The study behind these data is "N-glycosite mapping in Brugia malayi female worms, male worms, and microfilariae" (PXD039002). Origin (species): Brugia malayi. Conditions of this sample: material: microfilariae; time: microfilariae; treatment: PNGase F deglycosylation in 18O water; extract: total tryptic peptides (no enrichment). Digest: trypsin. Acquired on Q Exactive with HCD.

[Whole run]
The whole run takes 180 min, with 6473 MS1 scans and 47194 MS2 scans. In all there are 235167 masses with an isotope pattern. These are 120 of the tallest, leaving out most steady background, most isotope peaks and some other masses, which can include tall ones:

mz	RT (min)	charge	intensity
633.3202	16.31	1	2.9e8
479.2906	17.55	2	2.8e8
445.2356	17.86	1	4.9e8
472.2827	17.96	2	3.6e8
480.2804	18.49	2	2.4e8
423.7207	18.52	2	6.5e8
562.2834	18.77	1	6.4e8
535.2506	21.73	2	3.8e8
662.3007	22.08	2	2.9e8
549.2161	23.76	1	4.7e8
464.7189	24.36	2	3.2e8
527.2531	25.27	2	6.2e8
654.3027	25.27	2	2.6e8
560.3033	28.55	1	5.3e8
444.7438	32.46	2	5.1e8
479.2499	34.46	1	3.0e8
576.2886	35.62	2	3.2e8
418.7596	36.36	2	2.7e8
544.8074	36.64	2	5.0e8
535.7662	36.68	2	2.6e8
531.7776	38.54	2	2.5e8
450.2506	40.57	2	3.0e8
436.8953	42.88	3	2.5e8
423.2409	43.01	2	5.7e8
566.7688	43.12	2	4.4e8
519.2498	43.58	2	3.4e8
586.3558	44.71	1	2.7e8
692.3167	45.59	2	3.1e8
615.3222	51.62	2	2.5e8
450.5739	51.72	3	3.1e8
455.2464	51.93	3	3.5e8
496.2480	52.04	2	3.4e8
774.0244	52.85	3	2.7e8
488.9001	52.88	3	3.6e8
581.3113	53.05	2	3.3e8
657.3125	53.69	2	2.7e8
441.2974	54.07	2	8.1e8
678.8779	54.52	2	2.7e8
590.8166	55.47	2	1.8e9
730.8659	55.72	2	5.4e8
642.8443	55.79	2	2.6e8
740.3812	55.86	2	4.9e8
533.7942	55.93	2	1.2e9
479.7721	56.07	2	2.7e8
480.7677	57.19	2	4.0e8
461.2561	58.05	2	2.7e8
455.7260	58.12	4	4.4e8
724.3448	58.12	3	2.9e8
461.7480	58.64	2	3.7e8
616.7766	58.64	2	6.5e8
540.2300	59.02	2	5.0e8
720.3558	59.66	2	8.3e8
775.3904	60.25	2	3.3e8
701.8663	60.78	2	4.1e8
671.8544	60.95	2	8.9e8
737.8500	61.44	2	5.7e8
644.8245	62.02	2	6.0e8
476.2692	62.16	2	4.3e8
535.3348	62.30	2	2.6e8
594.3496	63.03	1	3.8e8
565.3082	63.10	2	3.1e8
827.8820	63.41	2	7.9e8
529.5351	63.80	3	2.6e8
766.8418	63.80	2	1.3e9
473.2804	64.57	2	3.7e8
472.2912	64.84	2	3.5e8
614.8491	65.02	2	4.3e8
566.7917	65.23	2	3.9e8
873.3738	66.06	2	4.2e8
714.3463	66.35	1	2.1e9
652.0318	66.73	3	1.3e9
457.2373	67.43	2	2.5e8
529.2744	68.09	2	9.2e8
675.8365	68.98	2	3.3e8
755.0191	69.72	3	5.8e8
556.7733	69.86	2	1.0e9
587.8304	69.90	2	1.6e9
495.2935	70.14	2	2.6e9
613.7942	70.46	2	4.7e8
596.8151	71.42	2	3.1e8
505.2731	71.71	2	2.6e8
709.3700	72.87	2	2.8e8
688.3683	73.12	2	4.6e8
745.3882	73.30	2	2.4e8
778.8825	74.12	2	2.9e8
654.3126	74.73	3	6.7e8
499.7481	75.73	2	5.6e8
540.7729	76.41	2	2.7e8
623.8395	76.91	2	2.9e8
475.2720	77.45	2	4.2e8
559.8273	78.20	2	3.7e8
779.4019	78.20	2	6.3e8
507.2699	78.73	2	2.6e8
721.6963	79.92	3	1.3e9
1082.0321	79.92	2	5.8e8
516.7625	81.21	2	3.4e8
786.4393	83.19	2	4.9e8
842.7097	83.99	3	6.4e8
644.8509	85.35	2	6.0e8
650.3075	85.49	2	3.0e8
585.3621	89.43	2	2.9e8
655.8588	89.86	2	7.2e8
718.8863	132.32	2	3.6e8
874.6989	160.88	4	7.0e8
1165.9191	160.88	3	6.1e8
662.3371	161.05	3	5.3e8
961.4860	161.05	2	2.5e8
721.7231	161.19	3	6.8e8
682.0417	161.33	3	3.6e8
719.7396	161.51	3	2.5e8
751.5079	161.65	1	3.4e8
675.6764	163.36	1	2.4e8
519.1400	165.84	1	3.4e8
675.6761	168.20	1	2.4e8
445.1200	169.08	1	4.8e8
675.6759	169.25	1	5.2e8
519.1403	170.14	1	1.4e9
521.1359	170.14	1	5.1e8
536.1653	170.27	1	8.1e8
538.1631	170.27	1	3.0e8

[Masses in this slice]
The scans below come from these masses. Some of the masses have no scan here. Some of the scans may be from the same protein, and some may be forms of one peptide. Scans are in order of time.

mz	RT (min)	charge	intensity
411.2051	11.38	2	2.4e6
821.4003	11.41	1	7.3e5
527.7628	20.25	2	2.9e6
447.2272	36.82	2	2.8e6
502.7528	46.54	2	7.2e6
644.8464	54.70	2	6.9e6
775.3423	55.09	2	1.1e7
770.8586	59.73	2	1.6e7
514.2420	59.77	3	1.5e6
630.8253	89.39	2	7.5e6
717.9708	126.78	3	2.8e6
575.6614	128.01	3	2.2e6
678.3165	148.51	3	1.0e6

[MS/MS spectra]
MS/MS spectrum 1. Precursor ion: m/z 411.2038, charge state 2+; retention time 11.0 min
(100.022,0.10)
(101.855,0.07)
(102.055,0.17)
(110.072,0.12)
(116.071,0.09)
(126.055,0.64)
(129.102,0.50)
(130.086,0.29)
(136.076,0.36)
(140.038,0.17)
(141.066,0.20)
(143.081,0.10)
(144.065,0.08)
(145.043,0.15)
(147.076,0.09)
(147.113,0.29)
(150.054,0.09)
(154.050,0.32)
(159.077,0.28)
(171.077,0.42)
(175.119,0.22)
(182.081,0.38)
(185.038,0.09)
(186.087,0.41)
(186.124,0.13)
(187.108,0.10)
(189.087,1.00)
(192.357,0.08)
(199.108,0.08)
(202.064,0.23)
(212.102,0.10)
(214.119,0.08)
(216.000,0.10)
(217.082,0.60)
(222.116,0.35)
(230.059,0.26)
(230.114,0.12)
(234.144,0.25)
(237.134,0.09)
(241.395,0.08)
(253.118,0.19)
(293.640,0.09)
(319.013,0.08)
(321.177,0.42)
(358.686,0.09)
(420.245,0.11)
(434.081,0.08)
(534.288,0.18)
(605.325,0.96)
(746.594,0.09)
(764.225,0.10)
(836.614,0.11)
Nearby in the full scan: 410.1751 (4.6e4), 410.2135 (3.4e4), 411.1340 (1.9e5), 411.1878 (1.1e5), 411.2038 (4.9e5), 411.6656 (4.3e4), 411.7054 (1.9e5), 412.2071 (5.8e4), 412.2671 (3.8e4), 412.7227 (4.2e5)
Identified fragments: y1 +K = 147.113, y2 +S = 234.144, y3 +S = 321.177, y4 +V = 420.245, y5 +N = 534.288, y6 +A = 605.325, b2 +SE = 217.082, y1-H2O = 129.102, y1-NH3 = 130.086, y7-H2O^2 = 358.686, a2 = 189.087, imm E = 102.055
Sequence: SEANVSSK
Conf.: high, 99%
From: Bm9909, isoform c (Bm9909, A0A1I9G293)

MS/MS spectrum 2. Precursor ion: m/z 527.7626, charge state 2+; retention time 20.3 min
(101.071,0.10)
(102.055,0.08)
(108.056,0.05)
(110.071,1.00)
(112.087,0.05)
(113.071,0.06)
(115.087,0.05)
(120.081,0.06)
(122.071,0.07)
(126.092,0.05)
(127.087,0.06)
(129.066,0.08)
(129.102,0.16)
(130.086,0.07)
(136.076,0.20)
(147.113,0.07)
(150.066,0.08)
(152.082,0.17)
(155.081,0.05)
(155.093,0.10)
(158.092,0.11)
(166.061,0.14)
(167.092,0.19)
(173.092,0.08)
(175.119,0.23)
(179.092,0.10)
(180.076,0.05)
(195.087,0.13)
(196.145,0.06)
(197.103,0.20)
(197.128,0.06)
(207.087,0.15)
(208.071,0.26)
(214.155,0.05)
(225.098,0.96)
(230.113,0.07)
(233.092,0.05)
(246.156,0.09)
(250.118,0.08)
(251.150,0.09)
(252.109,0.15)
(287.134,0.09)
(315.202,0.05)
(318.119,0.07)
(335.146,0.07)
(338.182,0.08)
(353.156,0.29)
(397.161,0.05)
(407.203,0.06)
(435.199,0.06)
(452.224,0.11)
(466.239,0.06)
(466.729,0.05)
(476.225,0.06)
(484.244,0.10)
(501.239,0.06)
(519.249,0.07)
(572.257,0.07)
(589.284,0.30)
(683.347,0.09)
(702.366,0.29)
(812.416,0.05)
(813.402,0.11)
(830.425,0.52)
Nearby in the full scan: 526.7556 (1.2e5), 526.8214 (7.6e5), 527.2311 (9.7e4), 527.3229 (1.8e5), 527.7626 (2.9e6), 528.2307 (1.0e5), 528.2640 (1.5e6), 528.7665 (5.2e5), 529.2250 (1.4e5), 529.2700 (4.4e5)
Identified fragments: y1 +R = 175.119, y2 +Y = 338.182, y3 +N = 452.224, y4 +H = 589.284, y5 +I = 702.366, y6 +Q = 830.425, y7^2 +H = 484.244, b2 +SH = 225.098, b3 +Q = 353.156, b4 +I = 466.239, y1-NH3 = 158.092, y3-NH3 = 435.199, y4-NH3 = 572.257, y6-NH3 = 813.402, y6-NH3^2 = 407.203, b2-H2O = 207.087, b3-H2O = 335.146, a2 = 197.103, parent-NH3^2 = 519.249, IH internal = 251.150, HN internal = 252.109, imm Q = 101.071, imm H = 110.071, imm R-NH3 = 112.087, imm Y = 136.076
Sequence: SHQIHNYR
Conf.: high, 99%
From: Bm9909, isoform c (Bm9909, A0A1I9G293)

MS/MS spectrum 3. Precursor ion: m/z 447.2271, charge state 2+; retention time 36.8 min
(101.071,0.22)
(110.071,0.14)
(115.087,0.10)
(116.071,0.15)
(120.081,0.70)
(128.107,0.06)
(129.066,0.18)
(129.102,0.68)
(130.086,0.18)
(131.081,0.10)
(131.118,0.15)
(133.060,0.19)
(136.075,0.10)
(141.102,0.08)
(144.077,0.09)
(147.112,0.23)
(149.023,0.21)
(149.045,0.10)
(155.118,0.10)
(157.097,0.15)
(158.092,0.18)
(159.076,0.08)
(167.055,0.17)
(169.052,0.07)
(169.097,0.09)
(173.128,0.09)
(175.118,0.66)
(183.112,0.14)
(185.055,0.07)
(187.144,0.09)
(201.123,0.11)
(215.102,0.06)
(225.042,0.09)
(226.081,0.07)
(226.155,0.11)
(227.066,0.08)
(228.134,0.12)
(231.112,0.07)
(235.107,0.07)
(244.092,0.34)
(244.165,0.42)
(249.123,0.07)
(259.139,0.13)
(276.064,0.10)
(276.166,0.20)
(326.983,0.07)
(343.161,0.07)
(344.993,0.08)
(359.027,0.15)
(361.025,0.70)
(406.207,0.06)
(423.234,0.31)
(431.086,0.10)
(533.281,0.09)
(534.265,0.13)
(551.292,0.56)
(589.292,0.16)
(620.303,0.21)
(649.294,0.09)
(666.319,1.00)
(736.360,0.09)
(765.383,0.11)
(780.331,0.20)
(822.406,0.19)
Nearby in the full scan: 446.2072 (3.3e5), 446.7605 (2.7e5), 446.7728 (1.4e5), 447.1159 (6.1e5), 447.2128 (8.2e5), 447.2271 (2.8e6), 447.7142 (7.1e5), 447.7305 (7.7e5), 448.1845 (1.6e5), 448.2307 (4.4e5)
Identified fragments: y1 +R = 175.118, y2 +T = 276.166, y3 +F = 423.234, y4 +Q = 551.292, y5 +D = 666.319, y6 +V = 765.383, y7 +G = 822.406, b2 +AG = 129.066, b3 +V = 228.134, b4 +D = 343.161, y1-NH3 = 158.092, y2-NH3 = 259.139, y3-NH3 = 406.207, y4-H2O = 533.281, y4-NH3 = 534.265, y5-NH3 = 649.294, a2 = 101.071, GV-CO internal = 129.102, GV internal = 157.097, VD internal = 215.102, FT-H2O internal = 231.112, DQ internal = 244.092, FT internal = 249.123, imm F = 120.081
Sequence: AGVDQFTR
Conf.: high, 99%
From: Bm5221 (Bm5221, A0A0H5S023)

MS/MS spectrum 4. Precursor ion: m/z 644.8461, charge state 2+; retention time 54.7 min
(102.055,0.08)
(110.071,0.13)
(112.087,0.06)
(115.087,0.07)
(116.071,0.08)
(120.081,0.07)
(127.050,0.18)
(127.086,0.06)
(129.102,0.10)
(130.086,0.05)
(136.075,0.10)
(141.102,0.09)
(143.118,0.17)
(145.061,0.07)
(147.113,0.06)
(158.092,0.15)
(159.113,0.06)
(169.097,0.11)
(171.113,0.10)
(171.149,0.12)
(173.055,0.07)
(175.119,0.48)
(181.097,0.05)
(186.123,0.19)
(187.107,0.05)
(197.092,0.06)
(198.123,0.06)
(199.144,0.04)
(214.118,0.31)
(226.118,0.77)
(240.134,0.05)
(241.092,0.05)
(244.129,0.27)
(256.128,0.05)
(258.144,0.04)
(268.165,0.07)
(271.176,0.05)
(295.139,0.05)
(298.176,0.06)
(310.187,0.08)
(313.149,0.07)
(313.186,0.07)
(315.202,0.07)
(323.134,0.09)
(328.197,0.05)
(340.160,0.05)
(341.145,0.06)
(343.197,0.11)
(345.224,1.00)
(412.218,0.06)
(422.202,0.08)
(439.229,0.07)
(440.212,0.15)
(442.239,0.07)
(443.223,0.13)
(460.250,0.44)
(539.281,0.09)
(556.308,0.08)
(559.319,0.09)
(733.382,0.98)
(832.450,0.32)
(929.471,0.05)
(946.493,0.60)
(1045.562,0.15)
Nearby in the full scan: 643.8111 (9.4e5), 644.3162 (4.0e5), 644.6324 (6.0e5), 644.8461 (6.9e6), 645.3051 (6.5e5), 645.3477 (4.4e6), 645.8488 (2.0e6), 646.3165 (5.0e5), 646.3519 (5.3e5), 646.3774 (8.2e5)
Identified fragments: y1 +R = 175.119, y3 +GI = 345.224, y4 +N(+0.98) = 460.250, y5 +V = 559.319, y7 +SS = 733.382, y8 +V = 832.450, y9 +N = 946.493, y10 +V = 1045.562, b2 +GS = 145.061, b3 +V = 244.129, b4 +V = 343.197, b6 +NV = 556.308, y1-NH3 = 158.092, y2-NH3 = 271.176, y3-NH3 = 328.197, y4-H2O = 442.239, y4-NH3 = 443.223, y9-NH3 = 929.471, b2-H2O = 127.050, b3-H2O = 226.118, b5-H2O = 439.229, b5-NH3 = 440.212, b6-NH3 = 539.281, a4 = 315.202, GI-CO internal = 143.118, SV-CO internal = 159.113, SV-H2O internal = 169.097, GI internal = 171.113, VV-CO internal = 171.149, N(+0.98)G internal = 173.055, VN-CO internal = 186.123, SV internal = 187.107, VV internal = 199.144, VN internal = 214.118, VVN internal = 313.186, imm R-NH3 = 112.087
Sequence: GSVVNVSSVN(+0.98)GIR
Conf.: high, 99%
From: Bm5221 (Bm5221, A0A0H5S023)

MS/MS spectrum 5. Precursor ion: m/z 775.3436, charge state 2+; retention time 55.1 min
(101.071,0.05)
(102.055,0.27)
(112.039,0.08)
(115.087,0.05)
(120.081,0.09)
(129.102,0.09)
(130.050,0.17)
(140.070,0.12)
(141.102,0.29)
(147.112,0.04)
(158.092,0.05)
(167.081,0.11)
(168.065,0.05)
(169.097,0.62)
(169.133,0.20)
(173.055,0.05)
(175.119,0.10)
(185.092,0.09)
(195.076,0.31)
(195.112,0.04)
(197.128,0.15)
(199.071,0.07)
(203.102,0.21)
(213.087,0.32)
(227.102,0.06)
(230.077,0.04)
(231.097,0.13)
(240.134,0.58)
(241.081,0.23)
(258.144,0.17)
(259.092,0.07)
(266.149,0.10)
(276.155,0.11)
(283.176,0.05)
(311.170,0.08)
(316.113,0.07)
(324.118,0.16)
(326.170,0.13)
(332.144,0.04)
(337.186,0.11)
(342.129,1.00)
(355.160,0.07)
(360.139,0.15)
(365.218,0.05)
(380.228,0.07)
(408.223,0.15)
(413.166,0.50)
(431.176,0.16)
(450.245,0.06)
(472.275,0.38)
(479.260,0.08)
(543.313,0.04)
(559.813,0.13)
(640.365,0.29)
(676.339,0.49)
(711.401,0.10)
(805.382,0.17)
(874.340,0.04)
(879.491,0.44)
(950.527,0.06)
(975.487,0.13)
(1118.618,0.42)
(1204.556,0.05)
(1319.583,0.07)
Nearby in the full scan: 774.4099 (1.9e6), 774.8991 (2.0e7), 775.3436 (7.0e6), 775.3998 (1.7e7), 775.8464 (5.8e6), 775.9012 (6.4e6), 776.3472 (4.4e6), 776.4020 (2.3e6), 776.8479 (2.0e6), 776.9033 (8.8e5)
Identified fragments: y1 +R = 175.119, y3 +QF = 450.245, y5 +PE = 676.339, y6 +E = 805.382, y8 +GL = 975.487, y11 +GGD = 1204.556, y12 +D = 1319.583, b2 +TE = 231.097, b9 = 874.340, y1-NH3 = 158.092, b2-H2O = 213.087, a2 = 203.102, imm Q = 101.071, imm E = 102.055, imm F = 120.081
Sequence: TEDGGDGLEPEQFR
Conf.: high, 99%
From: Bm9909, isoform c (Bm9909, A0A1I9G293)

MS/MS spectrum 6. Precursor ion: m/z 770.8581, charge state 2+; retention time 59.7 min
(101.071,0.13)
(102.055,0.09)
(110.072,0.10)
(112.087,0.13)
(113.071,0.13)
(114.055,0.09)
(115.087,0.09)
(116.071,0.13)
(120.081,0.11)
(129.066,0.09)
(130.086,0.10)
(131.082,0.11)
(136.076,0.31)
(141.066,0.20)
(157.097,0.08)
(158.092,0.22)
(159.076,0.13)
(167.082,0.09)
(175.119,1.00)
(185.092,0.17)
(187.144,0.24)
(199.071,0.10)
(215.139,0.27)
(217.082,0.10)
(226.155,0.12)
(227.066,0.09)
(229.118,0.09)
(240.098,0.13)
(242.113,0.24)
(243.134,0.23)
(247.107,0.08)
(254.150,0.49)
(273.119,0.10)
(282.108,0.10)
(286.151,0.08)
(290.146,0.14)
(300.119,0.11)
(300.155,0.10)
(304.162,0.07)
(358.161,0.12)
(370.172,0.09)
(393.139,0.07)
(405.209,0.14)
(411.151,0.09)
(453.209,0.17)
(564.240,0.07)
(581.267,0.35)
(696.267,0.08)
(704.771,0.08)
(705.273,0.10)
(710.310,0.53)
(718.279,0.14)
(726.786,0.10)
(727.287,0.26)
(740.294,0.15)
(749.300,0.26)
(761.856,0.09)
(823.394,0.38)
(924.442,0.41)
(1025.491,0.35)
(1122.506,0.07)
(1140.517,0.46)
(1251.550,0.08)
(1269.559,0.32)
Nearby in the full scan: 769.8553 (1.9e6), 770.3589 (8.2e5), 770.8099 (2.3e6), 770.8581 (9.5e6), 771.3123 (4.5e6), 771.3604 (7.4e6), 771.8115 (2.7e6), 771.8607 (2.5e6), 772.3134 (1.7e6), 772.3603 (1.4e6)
Identified fragments: y1 +R = 175.119, y2 +D = 290.146, y3 +Y = 453.209, y4 +Q = 581.267, y5 +E = 710.310, y6 +L = 823.394, y7 +T = 924.442, y8 +T = 1025.491, y9 +D = 1140.517, y10 +E = 1269.559, b2 +GT = 159.076, y1-NH3 = 158.092, y2-NH3 = 273.119, y4-NH3 = 564.240, y9-H2O = 1122.506, b2-H2O = 141.066, b3-H2O = 254.150, a2 = 131.082, parent-H2O^2 = 761.856, TI-CO internal = 187.144, DT-H2O internal = 199.071, TI internal = 215.139, DT internal = 217.082, IE internal = 243.134, IED internal = 358.161, imm Q = 101.071, imm E = 102.055, imm R-NH3 = 112.087, imm Y = 136.076
Sequence: GTIEDTTLEQYDR
Conf.: high, 99%
From: Bm5221 (Bm5221, A0A0H5S023)

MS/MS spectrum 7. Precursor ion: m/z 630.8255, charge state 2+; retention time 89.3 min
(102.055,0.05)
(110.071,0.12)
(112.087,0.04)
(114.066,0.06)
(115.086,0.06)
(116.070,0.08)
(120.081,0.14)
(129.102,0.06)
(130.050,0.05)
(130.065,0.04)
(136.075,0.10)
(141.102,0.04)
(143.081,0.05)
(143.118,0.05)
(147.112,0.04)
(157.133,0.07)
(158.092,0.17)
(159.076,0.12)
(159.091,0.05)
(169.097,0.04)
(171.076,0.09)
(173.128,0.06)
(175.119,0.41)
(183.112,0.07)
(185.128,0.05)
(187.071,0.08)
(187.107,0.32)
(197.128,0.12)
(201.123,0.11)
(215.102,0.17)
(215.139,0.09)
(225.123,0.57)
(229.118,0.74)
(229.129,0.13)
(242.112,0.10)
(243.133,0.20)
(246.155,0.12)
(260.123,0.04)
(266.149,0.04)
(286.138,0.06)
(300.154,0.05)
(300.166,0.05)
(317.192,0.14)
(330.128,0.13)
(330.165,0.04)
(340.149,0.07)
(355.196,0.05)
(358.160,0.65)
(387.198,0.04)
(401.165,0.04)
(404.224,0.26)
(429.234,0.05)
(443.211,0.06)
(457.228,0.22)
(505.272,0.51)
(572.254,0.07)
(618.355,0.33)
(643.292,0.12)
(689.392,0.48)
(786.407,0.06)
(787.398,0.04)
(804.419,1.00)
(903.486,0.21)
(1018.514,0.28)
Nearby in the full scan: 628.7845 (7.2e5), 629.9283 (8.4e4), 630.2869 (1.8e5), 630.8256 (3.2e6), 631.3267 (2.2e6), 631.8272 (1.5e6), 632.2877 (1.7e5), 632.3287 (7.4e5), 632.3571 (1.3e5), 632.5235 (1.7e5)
Identified fragments: y1 +R = 175.119, y2 +A = 246.155, y3 +A = 317.192, y4 +S = 404.224, y5 +T = 505.272, y6 +L = 618.355, y7 +A = 689.392, y8 +D = 804.419, y9 +V = 903.486, y10 +D = 1018.514, b1 +(+42.01)-S = 130.050, b2 +I = 243.133, b3 +D = 358.160, b4 +V = 457.228, b5 +D = 572.254, b6 +A = 643.292, y1-NH3 = 158.092, y2-NH3 = 229.129, y3-NH3 = 300.166, y4-NH3 = 387.198, y8-H2O = 786.407, y8-NH3 = 787.398, b2-H2O = 225.123, b3-H2O = 340.149, a1 = 102.055, a2 = 215.139, a3 = 330.165, a4 = 429.234, AA-CO internal = 115.086, AA internal = 143.081, AL-CO internal = 157.133, SA internal = 159.076, AL internal = 185.128, DA internal = 187.071, DV-CO internal = 187.107, ID-CO internal = 201.123, DV internal = 215.102, ID internal = 229.118, TSA-H2O internal = 242.112, TSA internal = 260.123, VDA internal = 286.138, DAL internal = 300.154, DVD internal = 330.128, DVDA internal = 401.165, IDVD internal = 443.211, imm R-NH3 = 112.087
Sequence: (+42.01)-SIDVDALTSAAR
Conf.: high, 99%
From: Cytidine deaminase (bm-cdd-1, A0A1S0QI98)

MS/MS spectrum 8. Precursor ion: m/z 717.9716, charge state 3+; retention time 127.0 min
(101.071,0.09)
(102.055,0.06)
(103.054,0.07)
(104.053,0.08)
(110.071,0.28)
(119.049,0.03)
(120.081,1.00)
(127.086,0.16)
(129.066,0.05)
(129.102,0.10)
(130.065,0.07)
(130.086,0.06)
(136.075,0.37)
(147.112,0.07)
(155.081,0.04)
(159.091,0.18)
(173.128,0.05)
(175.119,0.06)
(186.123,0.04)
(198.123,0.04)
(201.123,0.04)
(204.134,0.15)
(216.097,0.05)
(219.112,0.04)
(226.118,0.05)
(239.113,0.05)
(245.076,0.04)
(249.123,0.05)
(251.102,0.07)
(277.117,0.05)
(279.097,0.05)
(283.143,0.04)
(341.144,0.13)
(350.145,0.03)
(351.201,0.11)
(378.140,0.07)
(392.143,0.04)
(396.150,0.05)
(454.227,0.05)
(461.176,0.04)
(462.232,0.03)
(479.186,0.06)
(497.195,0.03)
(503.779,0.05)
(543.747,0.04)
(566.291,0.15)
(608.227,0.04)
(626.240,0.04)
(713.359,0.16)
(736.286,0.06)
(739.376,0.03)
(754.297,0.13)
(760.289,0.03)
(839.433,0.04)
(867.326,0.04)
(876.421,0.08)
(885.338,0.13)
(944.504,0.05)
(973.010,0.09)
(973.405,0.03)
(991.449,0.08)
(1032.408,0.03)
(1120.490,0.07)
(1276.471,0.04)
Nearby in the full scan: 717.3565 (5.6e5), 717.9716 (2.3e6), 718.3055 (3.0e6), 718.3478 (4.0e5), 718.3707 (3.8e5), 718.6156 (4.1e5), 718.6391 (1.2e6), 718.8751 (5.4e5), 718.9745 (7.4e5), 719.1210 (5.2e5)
Identified fragments: y1 +K = 147.112, y2 +G = 204.134, y3 +F = 351.201, y5 +SQ = 566.291, y6 +F = 713.359, y7 +Y = 876.421, y8 +D = 991.449, y9 +E = 1120.490, b3 +EEH = 396.150, b4 +T = 497.195, b5 +E = 626.240, b6 +Q = 754.297, b7 +M = 885.338, b8 +F = 1032.408, b10 +ED = 1276.471, y1-H2O = 129.102, y1-NH3 = 130.086, y2-H2O = 186.123, y4-NH3 = 462.232, b3-H2O = 378.140, b4-H2O = 479.186, b5-H2O = 608.227, b6-H2O = 736.286, b7-H2O = 867.326, a1 = 102.055, SQ internal = 216.097, HT internal = 239.113, ED internal = 245.076, FE-CO internal = 249.123, DY-CO internal = 251.102, FE internal = 277.117, DY internal = 279.097, FED internal = 392.143, imm Q = 101.071, imm M = 104.053, imm H = 110.071, imm F = 120.081, imm Y = 136.075
Sequence: EEHTEQMFEDYFSQFGK
Conf.: high, 99%
From: Bm9909, isoform c (Bm9909, A0A1I9G293)

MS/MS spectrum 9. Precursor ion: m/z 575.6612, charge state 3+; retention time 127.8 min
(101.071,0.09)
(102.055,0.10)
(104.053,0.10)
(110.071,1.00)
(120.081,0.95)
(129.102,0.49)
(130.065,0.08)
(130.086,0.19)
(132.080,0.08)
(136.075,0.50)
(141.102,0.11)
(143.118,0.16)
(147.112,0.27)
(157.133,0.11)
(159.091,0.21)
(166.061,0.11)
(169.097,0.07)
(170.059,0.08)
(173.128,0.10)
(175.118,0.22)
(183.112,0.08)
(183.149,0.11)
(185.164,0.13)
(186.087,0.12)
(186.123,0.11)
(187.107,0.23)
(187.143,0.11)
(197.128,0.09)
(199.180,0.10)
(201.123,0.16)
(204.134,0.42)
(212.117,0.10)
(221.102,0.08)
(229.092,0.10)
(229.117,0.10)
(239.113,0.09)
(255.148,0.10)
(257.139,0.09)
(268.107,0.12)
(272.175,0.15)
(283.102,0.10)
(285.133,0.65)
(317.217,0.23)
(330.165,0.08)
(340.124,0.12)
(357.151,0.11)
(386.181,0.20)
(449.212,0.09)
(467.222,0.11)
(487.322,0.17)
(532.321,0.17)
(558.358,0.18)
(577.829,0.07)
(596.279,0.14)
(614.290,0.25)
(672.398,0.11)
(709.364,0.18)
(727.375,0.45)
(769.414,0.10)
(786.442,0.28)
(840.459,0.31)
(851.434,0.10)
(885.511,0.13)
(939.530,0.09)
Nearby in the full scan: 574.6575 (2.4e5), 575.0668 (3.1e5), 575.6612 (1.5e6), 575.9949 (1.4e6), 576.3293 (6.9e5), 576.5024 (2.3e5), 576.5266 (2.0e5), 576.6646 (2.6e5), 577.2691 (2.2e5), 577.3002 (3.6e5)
Identified fragments: y1 +K = 147.112, y2 +G = 204.134, y3 +I = 317.217, y5 +GI = 487.322, y6 +A = 558.358, y7 +N = 672.398, y8 +N = 786.442, y9 +V = 885.511, b2 +FH = 285.133, b3 +T = 386.181, b5 +LD = 614.290, b6 +I = 727.375, b7 +L = 840.459, b8 +V = 939.530, y1-H2O = 129.102, y1-NH3 = 130.086, y2-H2O = 186.123, y2-NH3 = 187.107, y8-NH3 = 769.414, b5-H2O = 596.279, b6-H2O = 709.364, a2 = 257.139, NA internal = 186.087, LD-CO internal = 201.123, HT-H2O internal = 221.102, NN internal = 229.092, LD internal = 229.117, HT internal = 239.113, TLD internal = 330.165, NNAG internal = 357.151, HTLD internal = 467.222, imm H = 110.071, imm F = 120.081
Sequence: FHTLDILVNNAGIIGK
Conf.: high, 99%
From: Bm5221 (Bm5221, A0A0H5S023)

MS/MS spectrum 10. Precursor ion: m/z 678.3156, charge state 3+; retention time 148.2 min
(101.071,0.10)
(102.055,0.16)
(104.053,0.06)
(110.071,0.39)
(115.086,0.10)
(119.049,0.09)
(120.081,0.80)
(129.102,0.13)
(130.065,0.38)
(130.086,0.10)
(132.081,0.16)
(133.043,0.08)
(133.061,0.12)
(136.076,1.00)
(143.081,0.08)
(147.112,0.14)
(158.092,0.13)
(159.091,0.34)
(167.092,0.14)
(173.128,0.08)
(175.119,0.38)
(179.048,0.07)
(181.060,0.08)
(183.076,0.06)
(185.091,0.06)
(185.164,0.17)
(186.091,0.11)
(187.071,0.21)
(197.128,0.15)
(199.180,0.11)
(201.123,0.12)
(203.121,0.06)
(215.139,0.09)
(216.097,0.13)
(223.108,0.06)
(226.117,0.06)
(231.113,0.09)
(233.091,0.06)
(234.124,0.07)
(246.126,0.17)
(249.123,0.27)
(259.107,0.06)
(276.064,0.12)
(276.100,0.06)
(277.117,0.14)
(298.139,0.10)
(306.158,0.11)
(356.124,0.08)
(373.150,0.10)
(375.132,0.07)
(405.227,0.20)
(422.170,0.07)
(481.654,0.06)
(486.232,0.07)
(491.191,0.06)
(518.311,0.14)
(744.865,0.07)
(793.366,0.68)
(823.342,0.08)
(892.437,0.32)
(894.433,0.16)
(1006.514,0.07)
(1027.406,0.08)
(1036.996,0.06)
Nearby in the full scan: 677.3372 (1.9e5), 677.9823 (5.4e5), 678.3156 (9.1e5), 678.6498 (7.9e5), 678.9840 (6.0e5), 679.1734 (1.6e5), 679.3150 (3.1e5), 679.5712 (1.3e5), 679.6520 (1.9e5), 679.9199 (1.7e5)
Identified fragments: y1 +R = 175.119, y2 +M = 306.158, y3 +V = 405.227, y4 +I = 518.311, y6 +DC(+57.02) = 793.366, y7 +V = 892.437, b2 +EF = 277.117, b8 = 1027.406, y1-NH3 = 158.092, b2-H2O = 259.107, b3-H2O = 422.170, b6-H2O = 823.342, a1 = 102.055, a2 = 249.123, GE internal = 187.071, SQ internal = 216.097, DC(+57.02) internal = 276.064, WGE internal = 373.150, VDC(+57.02) internal = 375.132, WGEL internal = 486.232, imm Q = 101.071, imm M = 104.053, imm F = 120.081, imm C(cam) = 133.043, imm Y = 136.076, imm W = 159.091
Sequence: EFYSQWGELVDC(+57.02)IVMR as its M+1 isotope
Conf.: high, 99%
From: Bm9909, isoform c (Bm9909, A0A1I9G293)

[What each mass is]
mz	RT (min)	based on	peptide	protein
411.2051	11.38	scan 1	SEANVSSK	Bm9909, isoform c (A0A1I9G293)
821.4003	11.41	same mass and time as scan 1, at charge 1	SEANVSSK	Bm9909, isoform c (A0A1I9G293)
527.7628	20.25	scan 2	SHQIHNYR	Bm9909, isoform c (A0A1I9G293)
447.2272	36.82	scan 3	AGVDQFTR	Bm5221 (A0A0H5S023)
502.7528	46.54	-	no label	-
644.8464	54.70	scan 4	GSVVNVSSVN(+0.98)GIR	Bm5221 (A0A0H5S023)
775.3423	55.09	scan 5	TEDGGDGLEPEQFR	Bm9909, isoform c (A0A1I9G293)
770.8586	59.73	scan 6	GTIEDTTLEQYDR	Bm5221 (A0A0H5S023)
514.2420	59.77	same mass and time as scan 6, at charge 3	GTIEDTTLEQYDR	Bm5221 (A0A0H5S023)
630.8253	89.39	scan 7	(+42.01)-SIDVDALTSAAR	bm-cdd-1
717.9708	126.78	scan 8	EEHTEQMFEDYFSQFGK	Bm9909, isoform c (A0A1I9G293)
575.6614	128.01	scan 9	FHTLDILVNNAGIIGK	Bm5221 (A0A0H5S023)
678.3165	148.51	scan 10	EFYSQWGELVDC(+57.02)IVMR as its M+1 isotope	Bm9909, isoform c (A0A1I9G293)

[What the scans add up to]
- Scans 1, 2, 5, 8 and 10: 5 peptides of Bm9909, isoform c (Bm9909, A0A1I9G293). These scans cover residues 4-17, 35-50, 101-108, 117-133 and 170-177 of its 327 residues.
- Scans 3, 4, 6 and 9: 4 peptides of Bm5221 (Bm5221, A0A0H5S023). These scans cover residues 99-127, 152-164 and 177-184 of its 1453 residues.